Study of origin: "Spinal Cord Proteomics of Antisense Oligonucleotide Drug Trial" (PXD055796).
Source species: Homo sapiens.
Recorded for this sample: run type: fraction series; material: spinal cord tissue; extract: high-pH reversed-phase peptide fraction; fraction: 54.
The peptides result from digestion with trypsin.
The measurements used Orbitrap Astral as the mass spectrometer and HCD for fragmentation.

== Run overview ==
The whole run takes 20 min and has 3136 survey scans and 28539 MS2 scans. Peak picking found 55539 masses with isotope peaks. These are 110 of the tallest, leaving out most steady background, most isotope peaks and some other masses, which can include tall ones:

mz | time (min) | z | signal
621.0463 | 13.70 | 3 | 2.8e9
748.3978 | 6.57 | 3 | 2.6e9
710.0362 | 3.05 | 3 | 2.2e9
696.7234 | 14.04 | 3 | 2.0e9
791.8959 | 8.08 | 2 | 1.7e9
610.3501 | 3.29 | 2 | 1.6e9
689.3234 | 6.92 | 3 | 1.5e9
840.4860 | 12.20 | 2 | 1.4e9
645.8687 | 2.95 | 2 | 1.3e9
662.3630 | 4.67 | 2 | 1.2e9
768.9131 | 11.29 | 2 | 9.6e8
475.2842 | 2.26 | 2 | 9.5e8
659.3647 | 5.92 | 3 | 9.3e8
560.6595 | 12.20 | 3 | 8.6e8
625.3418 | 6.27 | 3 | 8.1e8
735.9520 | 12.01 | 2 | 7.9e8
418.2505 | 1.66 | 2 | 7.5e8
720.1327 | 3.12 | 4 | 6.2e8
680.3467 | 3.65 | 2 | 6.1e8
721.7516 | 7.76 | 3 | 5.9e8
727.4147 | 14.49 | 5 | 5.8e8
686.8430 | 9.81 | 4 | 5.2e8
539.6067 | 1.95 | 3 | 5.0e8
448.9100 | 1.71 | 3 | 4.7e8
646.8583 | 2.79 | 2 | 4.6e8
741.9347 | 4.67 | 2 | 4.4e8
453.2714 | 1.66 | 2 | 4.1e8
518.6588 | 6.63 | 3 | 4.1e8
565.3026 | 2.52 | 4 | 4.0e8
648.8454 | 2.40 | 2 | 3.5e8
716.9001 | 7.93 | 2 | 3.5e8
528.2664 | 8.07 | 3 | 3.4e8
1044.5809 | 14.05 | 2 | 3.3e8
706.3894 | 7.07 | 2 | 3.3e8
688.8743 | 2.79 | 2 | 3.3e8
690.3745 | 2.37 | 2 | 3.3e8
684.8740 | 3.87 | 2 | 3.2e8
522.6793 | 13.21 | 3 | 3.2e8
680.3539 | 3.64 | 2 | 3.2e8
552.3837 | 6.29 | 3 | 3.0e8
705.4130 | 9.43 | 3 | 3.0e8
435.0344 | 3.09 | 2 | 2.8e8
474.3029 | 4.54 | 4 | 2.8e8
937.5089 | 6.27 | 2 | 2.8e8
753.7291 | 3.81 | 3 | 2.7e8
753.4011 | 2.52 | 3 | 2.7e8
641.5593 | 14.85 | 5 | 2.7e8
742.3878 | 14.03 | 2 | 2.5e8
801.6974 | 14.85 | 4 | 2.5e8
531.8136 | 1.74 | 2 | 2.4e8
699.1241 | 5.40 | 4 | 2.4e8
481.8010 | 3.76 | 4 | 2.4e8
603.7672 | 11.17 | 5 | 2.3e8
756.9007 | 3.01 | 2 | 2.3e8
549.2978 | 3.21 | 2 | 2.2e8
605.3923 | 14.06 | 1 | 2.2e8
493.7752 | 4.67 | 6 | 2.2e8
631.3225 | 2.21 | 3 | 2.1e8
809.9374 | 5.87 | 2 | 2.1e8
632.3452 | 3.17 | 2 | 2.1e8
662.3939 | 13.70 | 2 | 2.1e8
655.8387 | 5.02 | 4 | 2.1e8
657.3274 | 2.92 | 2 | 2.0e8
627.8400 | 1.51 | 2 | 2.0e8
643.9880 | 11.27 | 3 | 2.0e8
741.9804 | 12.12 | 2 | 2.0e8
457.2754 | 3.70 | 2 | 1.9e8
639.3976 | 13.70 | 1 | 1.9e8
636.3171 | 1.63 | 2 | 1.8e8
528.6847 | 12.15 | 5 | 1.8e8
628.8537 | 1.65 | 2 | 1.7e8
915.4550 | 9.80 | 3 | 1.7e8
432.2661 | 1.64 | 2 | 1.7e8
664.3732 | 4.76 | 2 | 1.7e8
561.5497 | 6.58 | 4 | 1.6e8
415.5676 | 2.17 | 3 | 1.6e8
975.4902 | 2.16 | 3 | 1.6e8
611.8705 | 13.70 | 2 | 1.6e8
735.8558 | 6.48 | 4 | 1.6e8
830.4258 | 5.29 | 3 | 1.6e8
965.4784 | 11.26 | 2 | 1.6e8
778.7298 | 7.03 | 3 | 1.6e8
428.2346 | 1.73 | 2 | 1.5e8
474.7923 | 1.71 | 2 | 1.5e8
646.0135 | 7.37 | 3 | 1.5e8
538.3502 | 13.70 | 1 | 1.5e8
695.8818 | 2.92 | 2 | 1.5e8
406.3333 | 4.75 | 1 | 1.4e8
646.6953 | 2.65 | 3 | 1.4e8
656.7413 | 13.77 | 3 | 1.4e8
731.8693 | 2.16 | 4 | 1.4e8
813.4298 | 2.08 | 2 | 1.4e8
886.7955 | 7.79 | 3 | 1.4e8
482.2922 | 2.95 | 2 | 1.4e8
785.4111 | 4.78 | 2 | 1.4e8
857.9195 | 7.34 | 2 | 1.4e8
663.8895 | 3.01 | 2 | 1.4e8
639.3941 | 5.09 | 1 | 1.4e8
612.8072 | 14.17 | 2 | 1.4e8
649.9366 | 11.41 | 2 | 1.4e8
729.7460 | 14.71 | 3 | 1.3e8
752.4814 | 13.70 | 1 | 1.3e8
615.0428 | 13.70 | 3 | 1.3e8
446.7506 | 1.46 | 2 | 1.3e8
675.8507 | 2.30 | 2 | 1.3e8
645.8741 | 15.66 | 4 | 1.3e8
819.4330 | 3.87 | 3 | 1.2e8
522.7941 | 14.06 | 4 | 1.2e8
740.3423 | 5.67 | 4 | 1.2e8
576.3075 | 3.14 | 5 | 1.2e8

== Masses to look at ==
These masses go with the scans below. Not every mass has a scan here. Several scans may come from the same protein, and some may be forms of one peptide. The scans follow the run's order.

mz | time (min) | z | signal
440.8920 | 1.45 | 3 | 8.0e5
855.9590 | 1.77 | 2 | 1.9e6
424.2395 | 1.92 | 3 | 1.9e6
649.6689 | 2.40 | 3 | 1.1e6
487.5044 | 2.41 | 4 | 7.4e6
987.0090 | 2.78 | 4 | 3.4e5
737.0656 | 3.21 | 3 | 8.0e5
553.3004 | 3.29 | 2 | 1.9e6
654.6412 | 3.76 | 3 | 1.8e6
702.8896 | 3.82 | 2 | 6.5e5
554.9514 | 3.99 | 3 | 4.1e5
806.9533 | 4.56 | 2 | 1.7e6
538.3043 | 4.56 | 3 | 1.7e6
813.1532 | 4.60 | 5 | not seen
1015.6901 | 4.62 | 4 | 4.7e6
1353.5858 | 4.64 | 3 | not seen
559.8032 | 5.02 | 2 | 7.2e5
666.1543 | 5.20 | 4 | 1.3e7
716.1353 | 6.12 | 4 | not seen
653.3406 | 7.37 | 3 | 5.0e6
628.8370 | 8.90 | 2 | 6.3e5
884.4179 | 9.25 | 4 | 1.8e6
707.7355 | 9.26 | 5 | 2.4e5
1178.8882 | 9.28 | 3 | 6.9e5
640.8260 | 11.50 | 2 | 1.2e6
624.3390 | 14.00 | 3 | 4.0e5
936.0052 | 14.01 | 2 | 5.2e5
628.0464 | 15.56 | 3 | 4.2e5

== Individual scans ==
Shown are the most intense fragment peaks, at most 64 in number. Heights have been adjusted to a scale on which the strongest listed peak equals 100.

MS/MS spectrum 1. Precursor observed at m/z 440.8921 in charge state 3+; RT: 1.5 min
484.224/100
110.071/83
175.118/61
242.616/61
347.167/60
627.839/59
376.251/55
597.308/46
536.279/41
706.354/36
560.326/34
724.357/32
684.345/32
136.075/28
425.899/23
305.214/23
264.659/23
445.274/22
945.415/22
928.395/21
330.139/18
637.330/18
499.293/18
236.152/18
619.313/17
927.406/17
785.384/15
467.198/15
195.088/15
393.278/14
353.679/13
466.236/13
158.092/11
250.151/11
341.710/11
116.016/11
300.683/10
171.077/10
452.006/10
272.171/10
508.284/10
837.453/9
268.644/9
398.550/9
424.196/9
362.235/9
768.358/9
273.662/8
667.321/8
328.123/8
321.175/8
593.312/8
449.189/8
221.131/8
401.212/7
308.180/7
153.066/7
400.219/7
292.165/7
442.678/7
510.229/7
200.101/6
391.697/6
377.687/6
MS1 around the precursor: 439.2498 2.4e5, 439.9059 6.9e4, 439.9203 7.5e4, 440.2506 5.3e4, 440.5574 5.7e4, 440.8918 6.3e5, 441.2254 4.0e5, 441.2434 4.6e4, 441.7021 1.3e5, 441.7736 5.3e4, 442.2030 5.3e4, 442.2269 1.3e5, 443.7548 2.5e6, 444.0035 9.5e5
Rank 1: (tmtpro)-AC(cam)TSIHGDR [99%]
Peak assignments: 110.071 = imm. H, 158.092 = y1-NH3, 175.118 = y1, 195.088 = int HG, 242.616 = y4^2+, 305.214 = intact tag, 330.139 = y3-NH3, 347.167 = y3, 376.251 = b1, 467.198 = y4-NH3, 484.224 = y4, 508.284 = a2, 536.279 = b2, 597.308 = y5, 619.313 = b3-H2O, 637.330 = b3, 667.321 = y6-NH3, 684.345 = y6, 706.354 = b4-H2O, 724.357 = b4, 768.358 = y7-NH3, 785.384 = y7, 837.453 = b5, 927.406 = y8-H2O, 928.395 = y8-NH3, 945.415 = y8

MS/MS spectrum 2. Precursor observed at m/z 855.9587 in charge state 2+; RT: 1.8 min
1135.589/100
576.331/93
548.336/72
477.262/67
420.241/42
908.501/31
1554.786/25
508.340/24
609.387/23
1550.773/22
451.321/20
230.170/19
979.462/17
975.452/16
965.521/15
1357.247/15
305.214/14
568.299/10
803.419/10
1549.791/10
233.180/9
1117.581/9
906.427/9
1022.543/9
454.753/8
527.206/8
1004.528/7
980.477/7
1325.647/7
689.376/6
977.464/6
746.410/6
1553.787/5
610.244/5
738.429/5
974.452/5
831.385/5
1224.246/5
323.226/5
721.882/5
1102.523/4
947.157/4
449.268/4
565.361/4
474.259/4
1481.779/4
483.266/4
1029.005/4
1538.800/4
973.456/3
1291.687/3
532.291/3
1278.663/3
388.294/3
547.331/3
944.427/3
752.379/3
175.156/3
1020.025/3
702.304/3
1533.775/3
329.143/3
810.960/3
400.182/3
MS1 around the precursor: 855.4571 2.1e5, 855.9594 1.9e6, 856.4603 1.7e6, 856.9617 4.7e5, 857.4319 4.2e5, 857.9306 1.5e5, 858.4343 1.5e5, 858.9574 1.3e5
Rank 1: (tmtpro)-DGVP(ox)GGP(ox)GETGK(tmtpro) [75%]
Peak assignments: 305.214 = intact tag, 420.241 = b1, 449.268 = a2, 451.321 = y1, 454.753 = y6^2+, 474.259 = y7-H2O^2+, 477.262 = b2, 483.266 = y7^2+, 508.340 = y2, 527.206 = int P(ox)GGP(ox)GE, 548.336 = a3, 568.299 = y9^2+, 576.331 = b3, 609.387 = y3, 689.376 = b4, 738.429 = y4, 803.419 = b6, 908.501 = y6, 965.521 = y7, 1004.528 = y8-H2O, 1022.543 = y8, 1102.523 = b9, 1117.581 = y9-H2O, 1135.589 = y9, 1291.687 = y11

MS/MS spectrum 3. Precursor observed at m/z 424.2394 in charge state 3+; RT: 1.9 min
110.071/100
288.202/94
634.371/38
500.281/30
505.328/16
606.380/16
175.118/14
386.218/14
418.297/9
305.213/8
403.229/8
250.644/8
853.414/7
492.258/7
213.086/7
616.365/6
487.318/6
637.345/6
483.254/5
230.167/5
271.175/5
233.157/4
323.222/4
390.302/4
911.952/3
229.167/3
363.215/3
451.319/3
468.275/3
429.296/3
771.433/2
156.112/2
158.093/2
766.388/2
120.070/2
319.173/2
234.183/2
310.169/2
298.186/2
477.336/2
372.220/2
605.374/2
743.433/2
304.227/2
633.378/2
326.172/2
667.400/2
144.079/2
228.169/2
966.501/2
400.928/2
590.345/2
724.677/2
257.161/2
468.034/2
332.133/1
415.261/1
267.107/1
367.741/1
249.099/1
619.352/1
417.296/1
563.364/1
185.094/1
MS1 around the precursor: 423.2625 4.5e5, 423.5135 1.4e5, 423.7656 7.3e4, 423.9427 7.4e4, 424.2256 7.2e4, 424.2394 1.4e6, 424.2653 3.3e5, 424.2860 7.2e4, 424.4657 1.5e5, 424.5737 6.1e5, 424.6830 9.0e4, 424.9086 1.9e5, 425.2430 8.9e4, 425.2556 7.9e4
Rank 1: (tmtpro)-LSEHPDIR [99%]
Peak assignments: 110.071 = imm. H, 158.093 = y1-NH3, 175.118 = y1, 213.086 = int PD, 249.099 = int EH-H2O, 250.644 = y4^2+, 267.107 = int EH, 271.175 = y2-NH3, 288.202 = y2, 305.213 = intact tag, 310.169 = y5-H2O^2+, 319.173 = y5^2+, 326.172 = int PDI, 386.218 = b4^2+, 390.302 = a1, 403.229 = y3, 418.297 = b1, 477.336 = a2, 483.254 = y4-NH3, 487.318 = b2-H2O, 492.258 = b6^2+, 500.281 = y4, 505.328 = b2, 606.380 = a3, 616.365 = b3-H2O, 634.371 = b3, 637.345 = y5, 743.433 = a4, 766.388 = y6, 771.433 = b4, 853.414 = y7

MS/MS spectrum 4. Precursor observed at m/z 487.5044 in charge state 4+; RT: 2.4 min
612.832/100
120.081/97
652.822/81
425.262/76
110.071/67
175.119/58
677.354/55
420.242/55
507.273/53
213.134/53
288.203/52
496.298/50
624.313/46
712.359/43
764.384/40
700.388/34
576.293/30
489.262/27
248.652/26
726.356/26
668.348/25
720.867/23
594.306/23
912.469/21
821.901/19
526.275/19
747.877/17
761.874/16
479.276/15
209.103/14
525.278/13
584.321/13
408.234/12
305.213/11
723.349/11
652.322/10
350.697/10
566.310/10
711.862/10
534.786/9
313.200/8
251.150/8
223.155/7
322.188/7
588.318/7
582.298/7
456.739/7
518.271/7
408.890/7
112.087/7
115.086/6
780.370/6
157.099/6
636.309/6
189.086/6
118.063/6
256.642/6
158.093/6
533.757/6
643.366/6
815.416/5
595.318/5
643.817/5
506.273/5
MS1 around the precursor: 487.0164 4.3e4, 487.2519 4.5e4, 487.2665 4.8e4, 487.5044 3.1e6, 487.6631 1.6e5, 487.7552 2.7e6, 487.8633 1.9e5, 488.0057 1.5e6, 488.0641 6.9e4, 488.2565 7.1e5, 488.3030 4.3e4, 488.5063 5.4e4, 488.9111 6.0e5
Rank 1: (tmtpro)-DSSEGVRPDGFAHIR [99%]
Peak assignments: 110.071 = imm. H, 112.087 = imm. R-NH3, 120.081 = imm. F, 157.099 = int GV, 158.093 = y1-NH3, 175.119 = y1, 209.103 = int AH, 213.134 = y3^2+, 223.155 = int HI-CO, 248.652 = y4^2+, 251.150 = int HI, 288.203 = y2, 305.213 = intact tag, 313.200 = int GVR, 322.188 = y5^2+, 350.697 = y6^2+, 408.234 = y3-NH3, 408.890 = y11^3+, 420.242 = b1, 425.262 = y3, 456.739 = y8^2+, 479.276 = a2, 489.262 = b2-H2O, 496.298 = y4, 507.273 = b2, 518.271 = b7^2+, 526.275 = y9-NH3^2+, 534.786 = y9^2+, 566.310 = a3, 576.293 = b3-H2O, 584.321 = y10^2+, 594.306 = b3, 612.832 = y11^2+, 624.313 = b9^2+, 643.366 = y5, 643.817 = b10-H2O^2+, 652.822 = b10^2+, 668.348 = y12-H2O^2+, 677.354 = y12^2+, 700.388 = y6, 711.862 = y13-H2O^2+, 712.359 = y13-NH3^2+, 720.867 = y13^2+, 723.349 = b4, 726.356 = b11^2+, 761.874 = b12^2+, 764.384 = y14^2+, 780.370 = b5, 815.416 = y7, 912.469 = y8

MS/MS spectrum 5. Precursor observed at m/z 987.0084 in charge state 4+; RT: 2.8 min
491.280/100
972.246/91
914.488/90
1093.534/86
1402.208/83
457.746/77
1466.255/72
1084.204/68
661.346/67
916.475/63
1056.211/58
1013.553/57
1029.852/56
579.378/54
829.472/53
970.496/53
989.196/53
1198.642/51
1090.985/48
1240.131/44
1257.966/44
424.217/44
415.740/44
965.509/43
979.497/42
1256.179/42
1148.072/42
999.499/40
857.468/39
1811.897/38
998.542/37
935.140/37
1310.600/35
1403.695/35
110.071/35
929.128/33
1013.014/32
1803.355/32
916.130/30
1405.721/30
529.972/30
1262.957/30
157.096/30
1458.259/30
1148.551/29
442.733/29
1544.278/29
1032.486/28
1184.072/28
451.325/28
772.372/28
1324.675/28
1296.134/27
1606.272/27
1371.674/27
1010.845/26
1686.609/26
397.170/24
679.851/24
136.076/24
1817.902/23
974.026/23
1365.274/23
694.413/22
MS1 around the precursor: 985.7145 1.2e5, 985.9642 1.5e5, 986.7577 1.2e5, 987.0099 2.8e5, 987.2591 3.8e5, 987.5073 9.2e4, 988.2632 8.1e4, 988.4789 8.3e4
Rank 1: none found

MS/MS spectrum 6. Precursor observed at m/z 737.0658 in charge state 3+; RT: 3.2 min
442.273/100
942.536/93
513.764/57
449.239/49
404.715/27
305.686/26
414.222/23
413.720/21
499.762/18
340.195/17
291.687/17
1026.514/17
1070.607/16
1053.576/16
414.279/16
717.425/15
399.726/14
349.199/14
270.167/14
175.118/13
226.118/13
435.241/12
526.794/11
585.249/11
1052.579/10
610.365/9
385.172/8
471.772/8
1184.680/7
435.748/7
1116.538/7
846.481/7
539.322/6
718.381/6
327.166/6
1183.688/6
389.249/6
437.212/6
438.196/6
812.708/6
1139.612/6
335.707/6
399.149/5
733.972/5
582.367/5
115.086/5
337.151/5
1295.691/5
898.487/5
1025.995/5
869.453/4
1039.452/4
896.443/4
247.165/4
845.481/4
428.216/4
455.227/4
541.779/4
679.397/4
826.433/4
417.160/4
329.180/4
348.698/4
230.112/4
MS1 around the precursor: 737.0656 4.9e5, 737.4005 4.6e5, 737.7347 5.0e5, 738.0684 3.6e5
Rank 1: (tmtpro)-HPASEAEIQPQTQVTLR [99%]
Peak assignments: 175.118 = y1, 226.118 = int QP, 230.112 = int QT, 270.167 = b2^2+, 305.686 = b3^2+, 327.166 = int PQT, 329.180 = int TQV, 340.195 = b4-H2O^2+, 349.199 = b4^2+, 385.172 = int PASE, 389.249 = y3, 404.715 = b5-H2O^2+, 413.720 = b5^2+, 414.279 = a1, 417.160 = int SEAE, 442.273 = b1, 449.239 = b6^2+, 455.227 = int QPQT, 471.772 = y8^2+, 513.764 = b7^2+, 526.794 = y9-H2O^2+, 539.322 = b2, 582.367 = a3, 585.249 = int PASEAE, 610.365 = b3, 679.397 = b4-H2O, 717.425 = y6, 826.433 = b5, 845.481 = y7, 942.536 = y8, 1026.514 = b7, 1052.579 = y9-H2O, 1053.576 = y9-NH3, 1070.607 = y9, 1139.612 = b8, 1183.688 = y10, 1295.691 = y11-NH3

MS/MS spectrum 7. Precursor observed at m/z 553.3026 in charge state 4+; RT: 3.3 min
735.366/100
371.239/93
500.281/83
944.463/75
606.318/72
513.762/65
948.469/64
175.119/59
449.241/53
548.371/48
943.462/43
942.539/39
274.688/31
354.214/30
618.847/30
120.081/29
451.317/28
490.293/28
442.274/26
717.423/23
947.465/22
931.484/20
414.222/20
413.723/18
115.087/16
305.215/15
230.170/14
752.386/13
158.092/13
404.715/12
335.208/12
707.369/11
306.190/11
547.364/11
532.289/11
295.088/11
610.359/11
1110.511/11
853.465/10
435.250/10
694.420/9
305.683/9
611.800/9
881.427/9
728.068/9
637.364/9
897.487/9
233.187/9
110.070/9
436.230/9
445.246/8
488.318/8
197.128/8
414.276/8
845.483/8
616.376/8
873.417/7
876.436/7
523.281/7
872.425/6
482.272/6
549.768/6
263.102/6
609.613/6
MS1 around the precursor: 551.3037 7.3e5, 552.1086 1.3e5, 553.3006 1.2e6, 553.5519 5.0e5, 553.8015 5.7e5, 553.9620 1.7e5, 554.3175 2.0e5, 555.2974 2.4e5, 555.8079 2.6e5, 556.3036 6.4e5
Rank 1: (tmtpro)-HPASEAEIQPQTQVTLR via the M+1 peak [99%]
Peak assignments: 110.070 = imm. H, 158.092 = y1-NH3, 175.119 = y1, 305.215 = intact tag, 305.683 = b3^2+, 371.239 = y3-H2O, 404.715 = b5-H2O^2+, 413.723 = b5^2+, 414.222 = b5^2+ iso1, 414.276 = a1, 442.274 = b1, 449.241 = b6^2+, 488.318 = y4, 513.762 = b7^2+, 610.359 = b3, 616.376 = y5, 717.423 = y6, 845.483 = y7, 942.539 = y8

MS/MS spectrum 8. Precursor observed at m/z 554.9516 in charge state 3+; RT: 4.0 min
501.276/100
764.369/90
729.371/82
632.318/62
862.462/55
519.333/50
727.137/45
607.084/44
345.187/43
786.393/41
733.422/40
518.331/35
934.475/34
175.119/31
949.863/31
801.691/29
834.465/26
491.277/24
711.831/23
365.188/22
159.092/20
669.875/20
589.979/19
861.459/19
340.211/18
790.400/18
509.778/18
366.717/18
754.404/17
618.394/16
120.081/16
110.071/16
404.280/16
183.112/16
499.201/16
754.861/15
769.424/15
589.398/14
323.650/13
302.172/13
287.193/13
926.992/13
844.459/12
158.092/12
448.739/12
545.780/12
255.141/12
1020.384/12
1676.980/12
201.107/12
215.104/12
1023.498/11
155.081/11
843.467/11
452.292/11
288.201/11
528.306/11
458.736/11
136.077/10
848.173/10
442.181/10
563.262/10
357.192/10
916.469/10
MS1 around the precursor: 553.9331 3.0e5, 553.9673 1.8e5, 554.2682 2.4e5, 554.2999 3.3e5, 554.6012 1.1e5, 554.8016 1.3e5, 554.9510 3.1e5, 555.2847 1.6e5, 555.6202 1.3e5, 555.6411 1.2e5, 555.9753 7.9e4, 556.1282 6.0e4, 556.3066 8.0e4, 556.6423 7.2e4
Rank 1: (tmtpro)-GETGDLGPMGVP(ox)GR [99%]
Peak assignments: 158.092 = y1-NH3, 175.119 = y1, 345.187 = y3, 365.188 = y7^2+, 491.277 = b2, 501.276 = y5, 632.318 = y6, 729.371 = y7, 764.369 = b5, 786.393 = y8, 916.469 = b7-H2O, 934.475 = b7

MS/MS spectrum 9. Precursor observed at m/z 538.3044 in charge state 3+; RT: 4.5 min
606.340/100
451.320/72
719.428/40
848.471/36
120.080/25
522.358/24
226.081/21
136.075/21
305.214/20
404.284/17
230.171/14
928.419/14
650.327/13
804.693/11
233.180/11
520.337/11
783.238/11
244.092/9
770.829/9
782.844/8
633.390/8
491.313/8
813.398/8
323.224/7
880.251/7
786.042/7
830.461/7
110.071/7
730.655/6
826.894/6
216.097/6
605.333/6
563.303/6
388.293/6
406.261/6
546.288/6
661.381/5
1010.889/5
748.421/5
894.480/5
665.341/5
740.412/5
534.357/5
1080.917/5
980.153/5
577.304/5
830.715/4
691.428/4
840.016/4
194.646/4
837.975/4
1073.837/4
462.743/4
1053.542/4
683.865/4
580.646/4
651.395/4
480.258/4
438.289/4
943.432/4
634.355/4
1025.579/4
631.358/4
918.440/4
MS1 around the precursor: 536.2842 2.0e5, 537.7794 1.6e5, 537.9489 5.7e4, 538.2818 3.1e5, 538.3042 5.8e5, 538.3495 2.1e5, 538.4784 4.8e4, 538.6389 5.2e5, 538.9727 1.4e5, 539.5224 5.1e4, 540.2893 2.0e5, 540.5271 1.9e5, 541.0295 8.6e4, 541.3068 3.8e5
Rank 1: (tmtpro)-VSDLENEAK(tmtpro) [99%]
Peak assignments: 216.097 = int EN-CO, 226.081 = int EN-H2O, 244.092 = int EN, 305.214 = intact tag, 404.284 = b1, 451.320 = y1, 491.313 = b2, 522.358 = y2, 606.340 = b3, 633.390 = y3-H2O, 651.395 = y3, 691.428 = a4, 719.428 = b4, 748.421 = y4-NH3, 830.461 = b5-H2O, 848.471 = b5, 894.480 = y5

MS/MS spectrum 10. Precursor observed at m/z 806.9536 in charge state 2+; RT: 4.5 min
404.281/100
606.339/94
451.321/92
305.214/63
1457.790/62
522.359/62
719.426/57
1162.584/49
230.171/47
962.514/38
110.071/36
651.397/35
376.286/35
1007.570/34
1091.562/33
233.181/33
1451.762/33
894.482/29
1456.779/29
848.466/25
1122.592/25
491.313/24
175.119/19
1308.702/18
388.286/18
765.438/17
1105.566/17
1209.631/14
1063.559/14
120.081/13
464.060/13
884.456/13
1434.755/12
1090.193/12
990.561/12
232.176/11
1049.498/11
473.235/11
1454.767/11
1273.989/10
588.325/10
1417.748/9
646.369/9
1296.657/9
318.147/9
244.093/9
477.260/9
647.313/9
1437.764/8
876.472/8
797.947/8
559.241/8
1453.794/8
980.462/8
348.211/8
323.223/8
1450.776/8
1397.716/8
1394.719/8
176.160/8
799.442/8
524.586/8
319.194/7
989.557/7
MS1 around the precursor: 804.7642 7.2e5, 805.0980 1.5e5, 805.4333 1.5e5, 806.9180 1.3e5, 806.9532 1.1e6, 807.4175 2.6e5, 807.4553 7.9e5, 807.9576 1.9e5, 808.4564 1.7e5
Same neutral mass as scan 9, at another charge and at about the same time. Recurring here: scan 9's b2, b3, b4, b5, y1, y2, y3 and y5.
Rank 1: (tmtpro)-VSDLENEAK(tmtpro) [99%]
Peak assignments: 244.093 = int EN, 305.214 = intact tag, 376.286 = a1, 404.281 = b1, 451.321 = y1, 491.313 = b2, 522.359 = y2, 588.325 = b3-H2O, 606.339 = b3, 651.397 = y3, 719.426 = b4, 765.438 = y4, 797.947 = precursor-H2O^2+, 848.466 = b5, 876.472 = y5-H2O, 894.482 = y5, 962.514 = b6, 989.557 = y6-H2O, 1007.570 = y6, 1063.559 = a7, 1091.562 = b7, 1105.566 = y7-NH3, 1122.592 = y7, 1162.584 = b8, 1209.631 = y8

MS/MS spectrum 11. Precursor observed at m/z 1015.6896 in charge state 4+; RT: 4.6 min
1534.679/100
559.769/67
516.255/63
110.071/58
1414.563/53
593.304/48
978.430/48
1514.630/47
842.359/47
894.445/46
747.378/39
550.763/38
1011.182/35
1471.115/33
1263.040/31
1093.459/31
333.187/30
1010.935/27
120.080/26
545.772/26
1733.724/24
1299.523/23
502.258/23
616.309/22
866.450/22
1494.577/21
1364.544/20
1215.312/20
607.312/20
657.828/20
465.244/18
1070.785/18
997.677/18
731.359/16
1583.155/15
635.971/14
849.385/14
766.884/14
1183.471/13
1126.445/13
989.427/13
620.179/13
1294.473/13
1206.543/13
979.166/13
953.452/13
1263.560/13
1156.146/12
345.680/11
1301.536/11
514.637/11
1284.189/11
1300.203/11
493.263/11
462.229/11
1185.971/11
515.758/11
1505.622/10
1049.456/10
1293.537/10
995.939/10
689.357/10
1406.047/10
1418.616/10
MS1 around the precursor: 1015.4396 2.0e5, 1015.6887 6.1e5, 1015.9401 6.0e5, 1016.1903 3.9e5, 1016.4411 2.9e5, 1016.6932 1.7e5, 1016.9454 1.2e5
Rank 1: (tmtpro)-C(cam)QPGFHSLTEAGC(cam)RPC(cam)SC(cam)DPSGSIDEC(cam)NIETGR via the M+1 peak [99%]
Peak assignments: 110.071 = imm. H, 120.080 = imm. F, 333.187 = y3, 462.229 = y4, 465.244 = b1, 516.255 = b6^2+, 550.763 = b7-H2O^2+, 559.769 = b7^2+, 593.304 = b2, 607.312 = b8-H2O^2+, 616.309 = b8^2+, 620.179 = int PC(cam)SC(cam)D, 635.971 = b14^3+, 657.828 = b9-H2O^2+, 689.357 = y6, 731.359 = b10^2+, 747.378 = b4, 766.884 = b11^2+, 842.359 = b19^3+, 849.385 = y7, 866.450 = a5, 894.445 = b5, 953.452 = b14^2+, 978.430 = y8, 989.427 = b24^3+, 1010.935 = precursor-H2O^4+, 1011.182 = precursor-NH3^4+, 1070.785 = b26^3+, 1093.459 = y9, 1156.146 = y31^3+, 1206.543 = y10, 1263.040 = b19^2+, 1299.523 = y23^2+, 1406.047 = y25-NH3^2+, 1414.563 = y25^2+, 1471.115 = y26^2+, 1505.622 = y27-H2O^2+, 1514.630 = y27^2+, 1534.679 = y14, 1583.155 = y28^2+, 1733.724 = y31^2+

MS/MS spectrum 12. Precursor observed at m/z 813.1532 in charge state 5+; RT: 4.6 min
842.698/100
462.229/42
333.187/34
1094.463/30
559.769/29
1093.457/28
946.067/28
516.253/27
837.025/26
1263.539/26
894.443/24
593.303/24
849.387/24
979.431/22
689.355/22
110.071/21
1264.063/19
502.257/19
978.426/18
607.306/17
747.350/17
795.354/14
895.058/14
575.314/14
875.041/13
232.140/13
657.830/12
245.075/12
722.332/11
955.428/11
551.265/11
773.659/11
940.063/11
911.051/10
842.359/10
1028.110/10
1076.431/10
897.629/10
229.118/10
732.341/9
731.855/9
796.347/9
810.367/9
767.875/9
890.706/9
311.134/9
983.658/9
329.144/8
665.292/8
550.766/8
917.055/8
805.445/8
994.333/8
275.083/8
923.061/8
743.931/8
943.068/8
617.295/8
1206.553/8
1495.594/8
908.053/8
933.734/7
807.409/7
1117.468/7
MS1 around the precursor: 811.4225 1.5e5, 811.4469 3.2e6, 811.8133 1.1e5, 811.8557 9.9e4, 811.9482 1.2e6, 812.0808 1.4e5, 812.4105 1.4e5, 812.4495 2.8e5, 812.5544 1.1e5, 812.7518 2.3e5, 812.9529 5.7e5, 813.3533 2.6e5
Rank 1: (tmtpro)-C(cam)QPGFHSLTEAGC(cam)RPC(cam)SC(cam)DPSGSIDEC(cam)NIETGR via the M+3 peak [90%]
Peak assignments: 110.071 = imm. H, 232.140 = y2, 329.144 = int PSGS, 333.187 = y3, 462.229 = y4, 516.253 = b6^2+, 550.766 = b7-H2O^2+, 551.265 = b7-NH3^2+, 559.769 = b7^2+, 575.314 = y5, 593.303 = b2, 607.306 = b8-H2O^2+, 657.830 = b9-H2O^2+, 689.355 = y6, 842.359 = b19^3+, 842.698 = b19^3+ iso1, 849.387 = y7, 894.443 = b5, 978.426 = y8, 979.431 = y8 iso1, 1076.431 = y9-NH3, 1093.457 = y9, 1094.463 = y9 iso1, 1206.553 = y10

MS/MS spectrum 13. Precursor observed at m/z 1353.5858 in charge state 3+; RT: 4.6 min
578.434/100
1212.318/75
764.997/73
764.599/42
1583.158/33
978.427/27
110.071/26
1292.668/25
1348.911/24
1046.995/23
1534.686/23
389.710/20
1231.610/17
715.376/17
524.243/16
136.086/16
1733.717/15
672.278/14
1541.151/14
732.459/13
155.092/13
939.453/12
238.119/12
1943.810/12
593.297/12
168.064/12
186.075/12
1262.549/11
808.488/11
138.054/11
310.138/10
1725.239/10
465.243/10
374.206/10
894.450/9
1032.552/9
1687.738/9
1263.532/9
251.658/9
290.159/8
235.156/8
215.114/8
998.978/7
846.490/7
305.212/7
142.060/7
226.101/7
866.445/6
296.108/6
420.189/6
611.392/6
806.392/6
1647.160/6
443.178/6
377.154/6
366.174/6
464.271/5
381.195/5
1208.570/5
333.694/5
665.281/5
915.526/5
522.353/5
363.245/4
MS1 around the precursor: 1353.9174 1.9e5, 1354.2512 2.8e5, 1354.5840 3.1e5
Rank 1: (tmtpro)-C(cam)QPGFHSLTEAGC(cam)RPC(cam)SC(cam)DPSGSIDEC(cam)NIETGR [60%]
Peak assignments: 110.071 = imm. H, 215.114 = y2-NH3, 305.212 = intact tag, 465.243 = b1, 593.297 = b2, 866.445 = a5, 894.450 = b5, 978.427 = y8, 1231.610 = b8, 1534.686 = y14, 1541.151 = b25^2+, 1583.158 = y28^2+, 1725.239 = y31-NH3^2+, 1733.717 = y31^2+

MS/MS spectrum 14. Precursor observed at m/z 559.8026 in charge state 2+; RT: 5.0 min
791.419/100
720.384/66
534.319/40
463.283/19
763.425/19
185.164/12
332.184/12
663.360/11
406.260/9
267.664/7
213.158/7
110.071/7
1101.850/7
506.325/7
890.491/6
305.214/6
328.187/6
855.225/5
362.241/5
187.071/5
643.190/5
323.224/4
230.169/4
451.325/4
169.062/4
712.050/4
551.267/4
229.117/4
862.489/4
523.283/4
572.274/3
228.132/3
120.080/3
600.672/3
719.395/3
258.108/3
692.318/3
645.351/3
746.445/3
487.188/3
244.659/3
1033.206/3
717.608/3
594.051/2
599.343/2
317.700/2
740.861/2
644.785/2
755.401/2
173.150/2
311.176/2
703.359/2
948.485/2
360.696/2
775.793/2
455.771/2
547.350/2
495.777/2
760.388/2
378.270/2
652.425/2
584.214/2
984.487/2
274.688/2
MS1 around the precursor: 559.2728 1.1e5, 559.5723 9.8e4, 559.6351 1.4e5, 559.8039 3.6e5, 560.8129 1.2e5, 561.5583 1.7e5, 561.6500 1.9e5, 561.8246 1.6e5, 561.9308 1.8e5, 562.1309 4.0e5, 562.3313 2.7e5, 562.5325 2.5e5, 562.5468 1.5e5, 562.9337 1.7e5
Rank 1: unknown

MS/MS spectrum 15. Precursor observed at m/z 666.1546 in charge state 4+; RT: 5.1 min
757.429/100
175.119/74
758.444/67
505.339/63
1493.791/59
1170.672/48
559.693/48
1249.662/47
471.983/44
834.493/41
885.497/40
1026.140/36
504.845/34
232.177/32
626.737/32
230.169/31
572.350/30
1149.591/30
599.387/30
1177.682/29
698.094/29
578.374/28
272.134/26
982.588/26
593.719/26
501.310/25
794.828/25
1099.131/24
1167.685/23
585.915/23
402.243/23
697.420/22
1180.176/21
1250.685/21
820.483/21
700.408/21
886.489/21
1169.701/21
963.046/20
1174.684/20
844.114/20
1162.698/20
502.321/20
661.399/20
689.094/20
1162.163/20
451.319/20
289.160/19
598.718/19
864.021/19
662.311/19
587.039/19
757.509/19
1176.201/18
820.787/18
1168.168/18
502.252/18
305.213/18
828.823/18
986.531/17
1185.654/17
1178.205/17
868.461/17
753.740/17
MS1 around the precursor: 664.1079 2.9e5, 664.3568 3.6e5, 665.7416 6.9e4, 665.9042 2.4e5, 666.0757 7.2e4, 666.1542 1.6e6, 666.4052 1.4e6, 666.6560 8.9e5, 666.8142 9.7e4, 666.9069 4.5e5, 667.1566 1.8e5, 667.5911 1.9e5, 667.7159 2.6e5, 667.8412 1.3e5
Rank 1: (tmtpro)-K(tmtpro)K(tmtpro)PFVYTQGQAVLNR [99%]
Peak assignments: 175.119 = y1, 272.134 = y2-NH3, 289.160 = y2, 305.213 = intact tag, 402.243 = y3, 471.983 = b4^3+, 501.310 = y4, 572.350 = y5, 697.420 = b10^3+, 700.408 = y6, 757.429 = y7, 868.461 = y8-NH3, 885.497 = y8, 963.046 = y14^2+, 986.531 = y9, 1149.591 = y10, 1178.205 = b13-H2O^2+

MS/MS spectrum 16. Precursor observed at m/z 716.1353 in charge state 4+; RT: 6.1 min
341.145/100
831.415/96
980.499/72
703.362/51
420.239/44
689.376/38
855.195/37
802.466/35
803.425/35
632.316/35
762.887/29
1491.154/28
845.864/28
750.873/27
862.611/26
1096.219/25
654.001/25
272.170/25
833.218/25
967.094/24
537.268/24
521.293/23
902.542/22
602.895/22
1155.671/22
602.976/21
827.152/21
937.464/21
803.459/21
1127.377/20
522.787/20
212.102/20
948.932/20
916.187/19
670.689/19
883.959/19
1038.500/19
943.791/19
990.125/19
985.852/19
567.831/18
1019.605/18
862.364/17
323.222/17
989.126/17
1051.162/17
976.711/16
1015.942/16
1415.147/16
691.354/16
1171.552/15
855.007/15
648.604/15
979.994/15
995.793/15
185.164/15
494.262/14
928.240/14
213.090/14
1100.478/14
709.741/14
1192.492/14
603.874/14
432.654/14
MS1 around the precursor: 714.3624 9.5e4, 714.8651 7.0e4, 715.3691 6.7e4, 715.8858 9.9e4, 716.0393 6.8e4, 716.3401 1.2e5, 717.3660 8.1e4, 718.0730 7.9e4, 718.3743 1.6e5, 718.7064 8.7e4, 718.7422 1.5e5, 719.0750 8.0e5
Rank 1: (tmtpro)-SEPALVPPK(tmtpro)DEEAAVSTEEPR via the M+2 peak [30%]
Peak assignments: 272.170 = y2, 521.293 = b2, 689.376 = b4, 802.466 = b5, 979.994 = y15^2+, 980.499 = y15^2+ iso1

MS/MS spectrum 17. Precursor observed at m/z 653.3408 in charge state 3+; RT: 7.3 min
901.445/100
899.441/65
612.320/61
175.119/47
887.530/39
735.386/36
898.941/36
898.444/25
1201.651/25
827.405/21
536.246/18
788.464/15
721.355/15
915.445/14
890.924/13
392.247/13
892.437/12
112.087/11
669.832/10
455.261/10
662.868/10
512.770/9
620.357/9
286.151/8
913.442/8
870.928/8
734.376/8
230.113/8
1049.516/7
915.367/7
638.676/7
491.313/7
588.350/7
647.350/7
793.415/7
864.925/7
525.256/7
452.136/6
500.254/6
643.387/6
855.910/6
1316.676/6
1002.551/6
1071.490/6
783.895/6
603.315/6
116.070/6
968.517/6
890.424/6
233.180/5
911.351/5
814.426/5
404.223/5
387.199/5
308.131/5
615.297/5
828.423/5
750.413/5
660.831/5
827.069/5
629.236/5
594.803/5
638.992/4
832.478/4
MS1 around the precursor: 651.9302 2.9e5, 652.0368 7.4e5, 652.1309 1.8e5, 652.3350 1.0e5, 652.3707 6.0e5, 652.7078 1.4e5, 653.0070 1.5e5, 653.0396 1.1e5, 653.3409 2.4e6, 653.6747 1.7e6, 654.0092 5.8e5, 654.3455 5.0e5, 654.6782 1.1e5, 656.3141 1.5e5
Rank 1: (tmtpro)-SVEDAQDVSLALTQR plus a sodium ion in place of a proton (+21.982 Da), site not determined [90%]
Peak assignments: 112.087 = imm. R-NH3, 175.119 = y1, 286.151 = y2-NH3, 387.199 = y3-NH3, 392.247 = b1, 404.223 = y3, 452.136 = int DAQD(na), 491.313 = b2, 512.770 = y9^2+, 588.350 = y5, 603.315 = y11-H2O^2+, 612.320 = y11^2+, 620.357 = b3, 647.350 = precursor-H2O^3+, 660.831 = y12-H2O^2+, 669.832 = y12^2+, 735.386 = b4, 783.895 = y14^2+, 788.464 = y7, 887.530 = y8, 1071.490 = b7

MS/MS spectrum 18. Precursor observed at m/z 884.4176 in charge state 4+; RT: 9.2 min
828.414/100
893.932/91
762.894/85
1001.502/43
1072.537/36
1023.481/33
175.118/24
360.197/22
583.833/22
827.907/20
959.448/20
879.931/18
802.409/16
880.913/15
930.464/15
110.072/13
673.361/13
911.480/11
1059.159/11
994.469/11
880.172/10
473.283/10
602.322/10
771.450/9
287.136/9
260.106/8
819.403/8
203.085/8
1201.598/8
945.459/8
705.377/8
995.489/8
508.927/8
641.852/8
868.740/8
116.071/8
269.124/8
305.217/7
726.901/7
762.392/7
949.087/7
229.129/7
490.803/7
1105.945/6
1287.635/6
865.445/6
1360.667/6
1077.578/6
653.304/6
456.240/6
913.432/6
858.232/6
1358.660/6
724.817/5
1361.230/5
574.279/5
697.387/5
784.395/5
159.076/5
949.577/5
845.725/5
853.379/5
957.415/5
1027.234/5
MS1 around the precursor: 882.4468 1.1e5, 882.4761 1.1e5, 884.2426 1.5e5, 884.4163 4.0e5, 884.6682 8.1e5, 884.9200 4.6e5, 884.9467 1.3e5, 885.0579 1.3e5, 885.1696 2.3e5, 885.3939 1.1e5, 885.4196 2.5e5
Rank 1: (tmtpro)-K(tmtpro)QDDADQDMMMAGMASQAAQEAEINAR [99%]
Peak assignments: 159.076 = int AS, 175.118 = y1, 203.085 = int MA, 229.129 = y2-NH3, 260.106 = int MAG, 269.124 = int ASQ-H2O, 287.136 = int ASQ, 360.197 = y3, 473.283 = y4, 490.803 = b3^2+, 583.833 = b5^2+, 602.322 = y5, 673.361 = y6, 705.377 = b7^2+, 762.894 = b8^2+, 784.395 = y7-H2O, 802.409 = y7, 819.403 = b9-H2O^2+, 828.414 = b9^2+, 880.172 = precursor-NH3^4+, 893.932 = b10^2+, 913.432 = y8-NH3, 930.464 = y8, 959.448 = b11^2+, 1001.502 = y9, 1023.481 = b13^2+, 1072.537 = y10, 1287.635 = y12, 1358.660 = y13

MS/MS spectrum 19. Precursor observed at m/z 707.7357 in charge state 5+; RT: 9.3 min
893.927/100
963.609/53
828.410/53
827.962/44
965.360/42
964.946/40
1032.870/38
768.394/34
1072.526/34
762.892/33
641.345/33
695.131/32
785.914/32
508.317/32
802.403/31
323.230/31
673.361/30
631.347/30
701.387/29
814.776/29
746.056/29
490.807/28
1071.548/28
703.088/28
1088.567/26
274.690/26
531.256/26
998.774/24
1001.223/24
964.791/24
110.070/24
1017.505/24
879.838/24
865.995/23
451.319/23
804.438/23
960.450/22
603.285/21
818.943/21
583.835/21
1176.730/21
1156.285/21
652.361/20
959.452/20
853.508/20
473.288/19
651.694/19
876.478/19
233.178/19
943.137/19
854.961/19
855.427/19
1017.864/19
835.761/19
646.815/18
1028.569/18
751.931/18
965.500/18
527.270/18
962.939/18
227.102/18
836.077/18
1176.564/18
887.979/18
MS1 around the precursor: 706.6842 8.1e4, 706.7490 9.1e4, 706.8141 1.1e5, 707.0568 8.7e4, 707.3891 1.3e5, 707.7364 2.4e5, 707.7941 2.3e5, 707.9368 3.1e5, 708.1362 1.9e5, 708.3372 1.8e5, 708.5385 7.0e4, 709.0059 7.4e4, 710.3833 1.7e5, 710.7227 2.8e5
The same neutral mass as scan 18, in a different charge state and at about the same time. Recurring here: scan 18's b5^2+, b8^2+, b9^2+, b10^2+, b11^2+, y6, y7 and y10.
Rank 1: (tmtpro)-K(tmtpro)QDDADQDMMMAGMASQAAQEAEINAR [90%]
Peak assignments: 490.807 = b3^2+, 583.835 = b5^2+, 641.345 = b6^2+, 673.361 = y6, 762.892 = b8^2+, 802.403 = y7, 828.410 = b9^2+, 893.927 = b10^2+, 959.452 = b11^2+, 1072.526 = y10

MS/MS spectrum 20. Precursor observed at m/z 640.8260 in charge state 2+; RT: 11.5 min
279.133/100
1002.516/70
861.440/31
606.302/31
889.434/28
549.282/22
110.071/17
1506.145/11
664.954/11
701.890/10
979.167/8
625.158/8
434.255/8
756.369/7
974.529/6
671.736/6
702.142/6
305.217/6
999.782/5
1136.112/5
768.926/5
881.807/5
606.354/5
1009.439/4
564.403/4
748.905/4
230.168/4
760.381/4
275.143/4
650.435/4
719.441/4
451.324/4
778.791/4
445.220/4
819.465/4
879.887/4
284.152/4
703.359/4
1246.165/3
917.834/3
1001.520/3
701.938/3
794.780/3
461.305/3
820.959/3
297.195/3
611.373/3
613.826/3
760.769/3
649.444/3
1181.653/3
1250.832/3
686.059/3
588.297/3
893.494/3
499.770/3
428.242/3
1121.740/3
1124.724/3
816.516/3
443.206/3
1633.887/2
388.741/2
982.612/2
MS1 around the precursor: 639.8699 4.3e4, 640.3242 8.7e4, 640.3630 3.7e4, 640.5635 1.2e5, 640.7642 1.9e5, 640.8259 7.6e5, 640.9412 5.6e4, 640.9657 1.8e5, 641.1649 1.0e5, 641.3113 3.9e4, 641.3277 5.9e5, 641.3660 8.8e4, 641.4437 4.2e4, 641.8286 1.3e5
Rank 1: (tmtpro)-EDGPWIPY [98%]
Peak assignments: 279.133 = y2, 434.255 = b1, 549.282 = b2, 588.297 = b3-H2O, 606.302 = b3, 703.359 = b4, 861.440 = a5, 889.434 = b5, 974.529 = a6, 1002.516 = b6

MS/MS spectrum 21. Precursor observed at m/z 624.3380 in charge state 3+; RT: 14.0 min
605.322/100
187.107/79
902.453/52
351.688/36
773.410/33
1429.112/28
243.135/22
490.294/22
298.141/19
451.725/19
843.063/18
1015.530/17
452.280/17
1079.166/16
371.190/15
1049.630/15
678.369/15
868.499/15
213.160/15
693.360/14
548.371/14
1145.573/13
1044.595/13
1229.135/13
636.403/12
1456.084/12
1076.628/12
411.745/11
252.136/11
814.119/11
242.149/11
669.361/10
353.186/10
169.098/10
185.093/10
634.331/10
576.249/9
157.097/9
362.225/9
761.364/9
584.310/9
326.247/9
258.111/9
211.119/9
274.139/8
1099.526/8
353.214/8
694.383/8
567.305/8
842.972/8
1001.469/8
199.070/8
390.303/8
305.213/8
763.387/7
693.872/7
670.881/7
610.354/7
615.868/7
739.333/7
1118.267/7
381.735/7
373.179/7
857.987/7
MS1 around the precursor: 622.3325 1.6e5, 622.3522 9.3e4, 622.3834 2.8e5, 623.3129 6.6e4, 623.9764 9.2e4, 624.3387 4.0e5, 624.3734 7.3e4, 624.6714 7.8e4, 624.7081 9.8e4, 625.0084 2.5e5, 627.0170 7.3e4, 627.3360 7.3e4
Rank 1: (tmtpro)-NADPAELEQIVLSPA [99%]
Peak assignments: 169.098 = y2-H2O, 187.107 = y2, 274.139 = y3, 298.141 = int PAE, 305.213 = intact tag, 371.190 = int LEQ, 490.294 = b2, 605.322 = b3, 773.410 = b5, 902.453 = b6, 1015.530 = b7

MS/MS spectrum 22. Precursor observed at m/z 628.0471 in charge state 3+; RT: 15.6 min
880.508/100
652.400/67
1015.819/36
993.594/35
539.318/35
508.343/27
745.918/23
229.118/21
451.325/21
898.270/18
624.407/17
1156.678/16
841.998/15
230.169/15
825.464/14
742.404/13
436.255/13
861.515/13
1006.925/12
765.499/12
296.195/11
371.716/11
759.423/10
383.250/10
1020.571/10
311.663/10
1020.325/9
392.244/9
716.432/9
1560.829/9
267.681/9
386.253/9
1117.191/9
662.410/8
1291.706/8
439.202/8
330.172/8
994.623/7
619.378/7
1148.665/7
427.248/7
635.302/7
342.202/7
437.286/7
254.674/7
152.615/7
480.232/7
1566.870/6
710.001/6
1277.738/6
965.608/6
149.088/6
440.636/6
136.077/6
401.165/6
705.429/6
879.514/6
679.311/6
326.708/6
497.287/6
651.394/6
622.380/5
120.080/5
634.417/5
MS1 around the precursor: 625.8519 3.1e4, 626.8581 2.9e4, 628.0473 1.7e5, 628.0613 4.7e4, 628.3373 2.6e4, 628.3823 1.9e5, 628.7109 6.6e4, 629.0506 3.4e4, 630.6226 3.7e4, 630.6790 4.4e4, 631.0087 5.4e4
Rank 1: (tmtpro)-SFLLDLLNAT(-h2o)GK(tmtpro) [90%]
Peak assignments: 120.080 = imm. F, 229.118 = int LD, 254.674 = y2^2+, 296.195 = y3^2+, 342.202 = int LLD, 392.244 = b1, 451.325 = y1, 508.343 = y2, 539.318 = b2, 622.380 = precursor-NH3^3+, 624.407 = a3, 652.400 = b3, 662.410 = y4, 759.423 = y5-NH3, 880.508 = b5, 993.594 = b6

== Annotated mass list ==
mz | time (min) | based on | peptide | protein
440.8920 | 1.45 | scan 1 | (tmtpro)-AC(cam)TSIHGDR | DDX3X (or a close relative)
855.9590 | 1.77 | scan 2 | (tmtpro)-DGVP(ox)GGP(ox)GETGK(tmtpro) (uncertain) | COL6A3, if the peptide is right
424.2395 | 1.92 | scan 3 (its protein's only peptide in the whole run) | (tmtpro)-LSEHPDIR | ALDH1L2 (rests on one peptide)
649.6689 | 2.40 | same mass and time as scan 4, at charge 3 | (tmtpro)-DSSEGVRPDGFAHIR | COL6A3
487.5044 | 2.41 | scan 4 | (tmtpro)-DSSEGVRPDGFAHIR | COL6A3
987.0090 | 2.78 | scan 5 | unknown | -
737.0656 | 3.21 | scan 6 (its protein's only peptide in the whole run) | (tmtpro)-HPASEAEIQPQTQVTLR | PTK7 (rests on one peptide)
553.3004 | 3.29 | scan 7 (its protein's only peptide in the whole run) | (tmtpro)-HPASEAEIQPQTQVTLR via the M+1 peak | PTK7 (rests on one peptide)
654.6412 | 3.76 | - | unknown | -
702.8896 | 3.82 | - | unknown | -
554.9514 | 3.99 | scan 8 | (tmtpro)-GETGDLGPMGVP(ox)GR | COL6A3
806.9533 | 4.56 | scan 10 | (tmtpro)-VSDLENEAK(tmtpro) | LAMC1
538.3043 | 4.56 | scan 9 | (tmtpro)-VSDLENEAK(tmtpro) | LAMC1
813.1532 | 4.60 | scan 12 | (tmtpro)-C(cam)QPGFHSLTEAGC(cam)RPC(cam)SC(cam)DPSGSIDEC(cam)NIETGR via the M+3 peak | LAMC1
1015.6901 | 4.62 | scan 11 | (tmtpro)-C(cam)QPGFHSLTEAGC(cam)RPC(cam)SC(cam)DPSGSIDEC(cam)NIETGR via the M+1 peak | LAMC1
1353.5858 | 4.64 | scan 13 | (tmtpro)-C(cam)QPGFHSLTEAGC(cam)RPC(cam)SC(cam)DPSGSIDEC(cam)NIETGR (uncertain) | LAMC1, if the peptide is right
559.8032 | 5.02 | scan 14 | unknown | -
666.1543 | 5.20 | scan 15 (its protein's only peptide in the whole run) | (tmtpro)-K(tmtpro)K(tmtpro)PFVYTQGQAVLNR | RNPEP (rests on one peptide)
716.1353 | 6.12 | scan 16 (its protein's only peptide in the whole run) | (tmtpro)-SEPALVPPK(tmtpro)DEEAAVSTEEPR via the M+2 peak (only a guess) | PTAR1, if the peptide is right (rests on one peptide)
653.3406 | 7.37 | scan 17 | (tmtpro)-SVEDAQDVSLALTQR plus a sodium ion in place of a proton (+21.982 Da), site not determined | COL6A3
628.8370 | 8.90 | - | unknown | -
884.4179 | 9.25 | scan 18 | (tmtpro)-K(tmtpro)QDDADQDMMMAGMASQAAQEAEINAR | LAMC1
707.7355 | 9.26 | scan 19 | (tmtpro)-K(tmtpro)QDDADQDMMMAGMASQAAQEAEINAR | LAMC1
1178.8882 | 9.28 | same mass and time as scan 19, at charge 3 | (tmtpro)-K(tmtpro)QDDADQDMMMAGMASQAAQEAEINAR | LAMC1
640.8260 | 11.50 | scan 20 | (tmtpro)-EDGPWIPY | LAMC1
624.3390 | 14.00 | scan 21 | (tmtpro)-NADPAELEQIVLSPA | COL6A3
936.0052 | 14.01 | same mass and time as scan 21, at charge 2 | (tmtpro)-NADPAELEQIVLSPA | COL6A3
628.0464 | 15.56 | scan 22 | (tmtpro)-SFLLDLLNAT(-h2o)GK(tmtpro) | DDX3X

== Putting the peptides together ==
- Scans 1 and 22: 2 peptides of ATP-dependent RNA helicase DDX3X (DDX3X, O00571). These scans cover residues 429-440 and 467-475 of its 662 residues. 1 of the peptides could also come from a close relative.
- Scans 4, 8, 17 and 21: 4 peptides of Collagen alpha-3(VI) chain (COL6A3, P12111). These scans cover residues 977-991, 1442-1456, 1755-1769 and 2171-2184 of its 3177 residues. Scan 2 may belong here too.
- Scans 9, 10, 11, 12, 18, 19 and 20: 4 peptides of Laminin subunit gamma-1 (LAMC1, P11047). These scans cover residues 168-175, 430-462, 1478-1504 and 1558-1566 of its 1609 residues. Scan 13 may belong here too.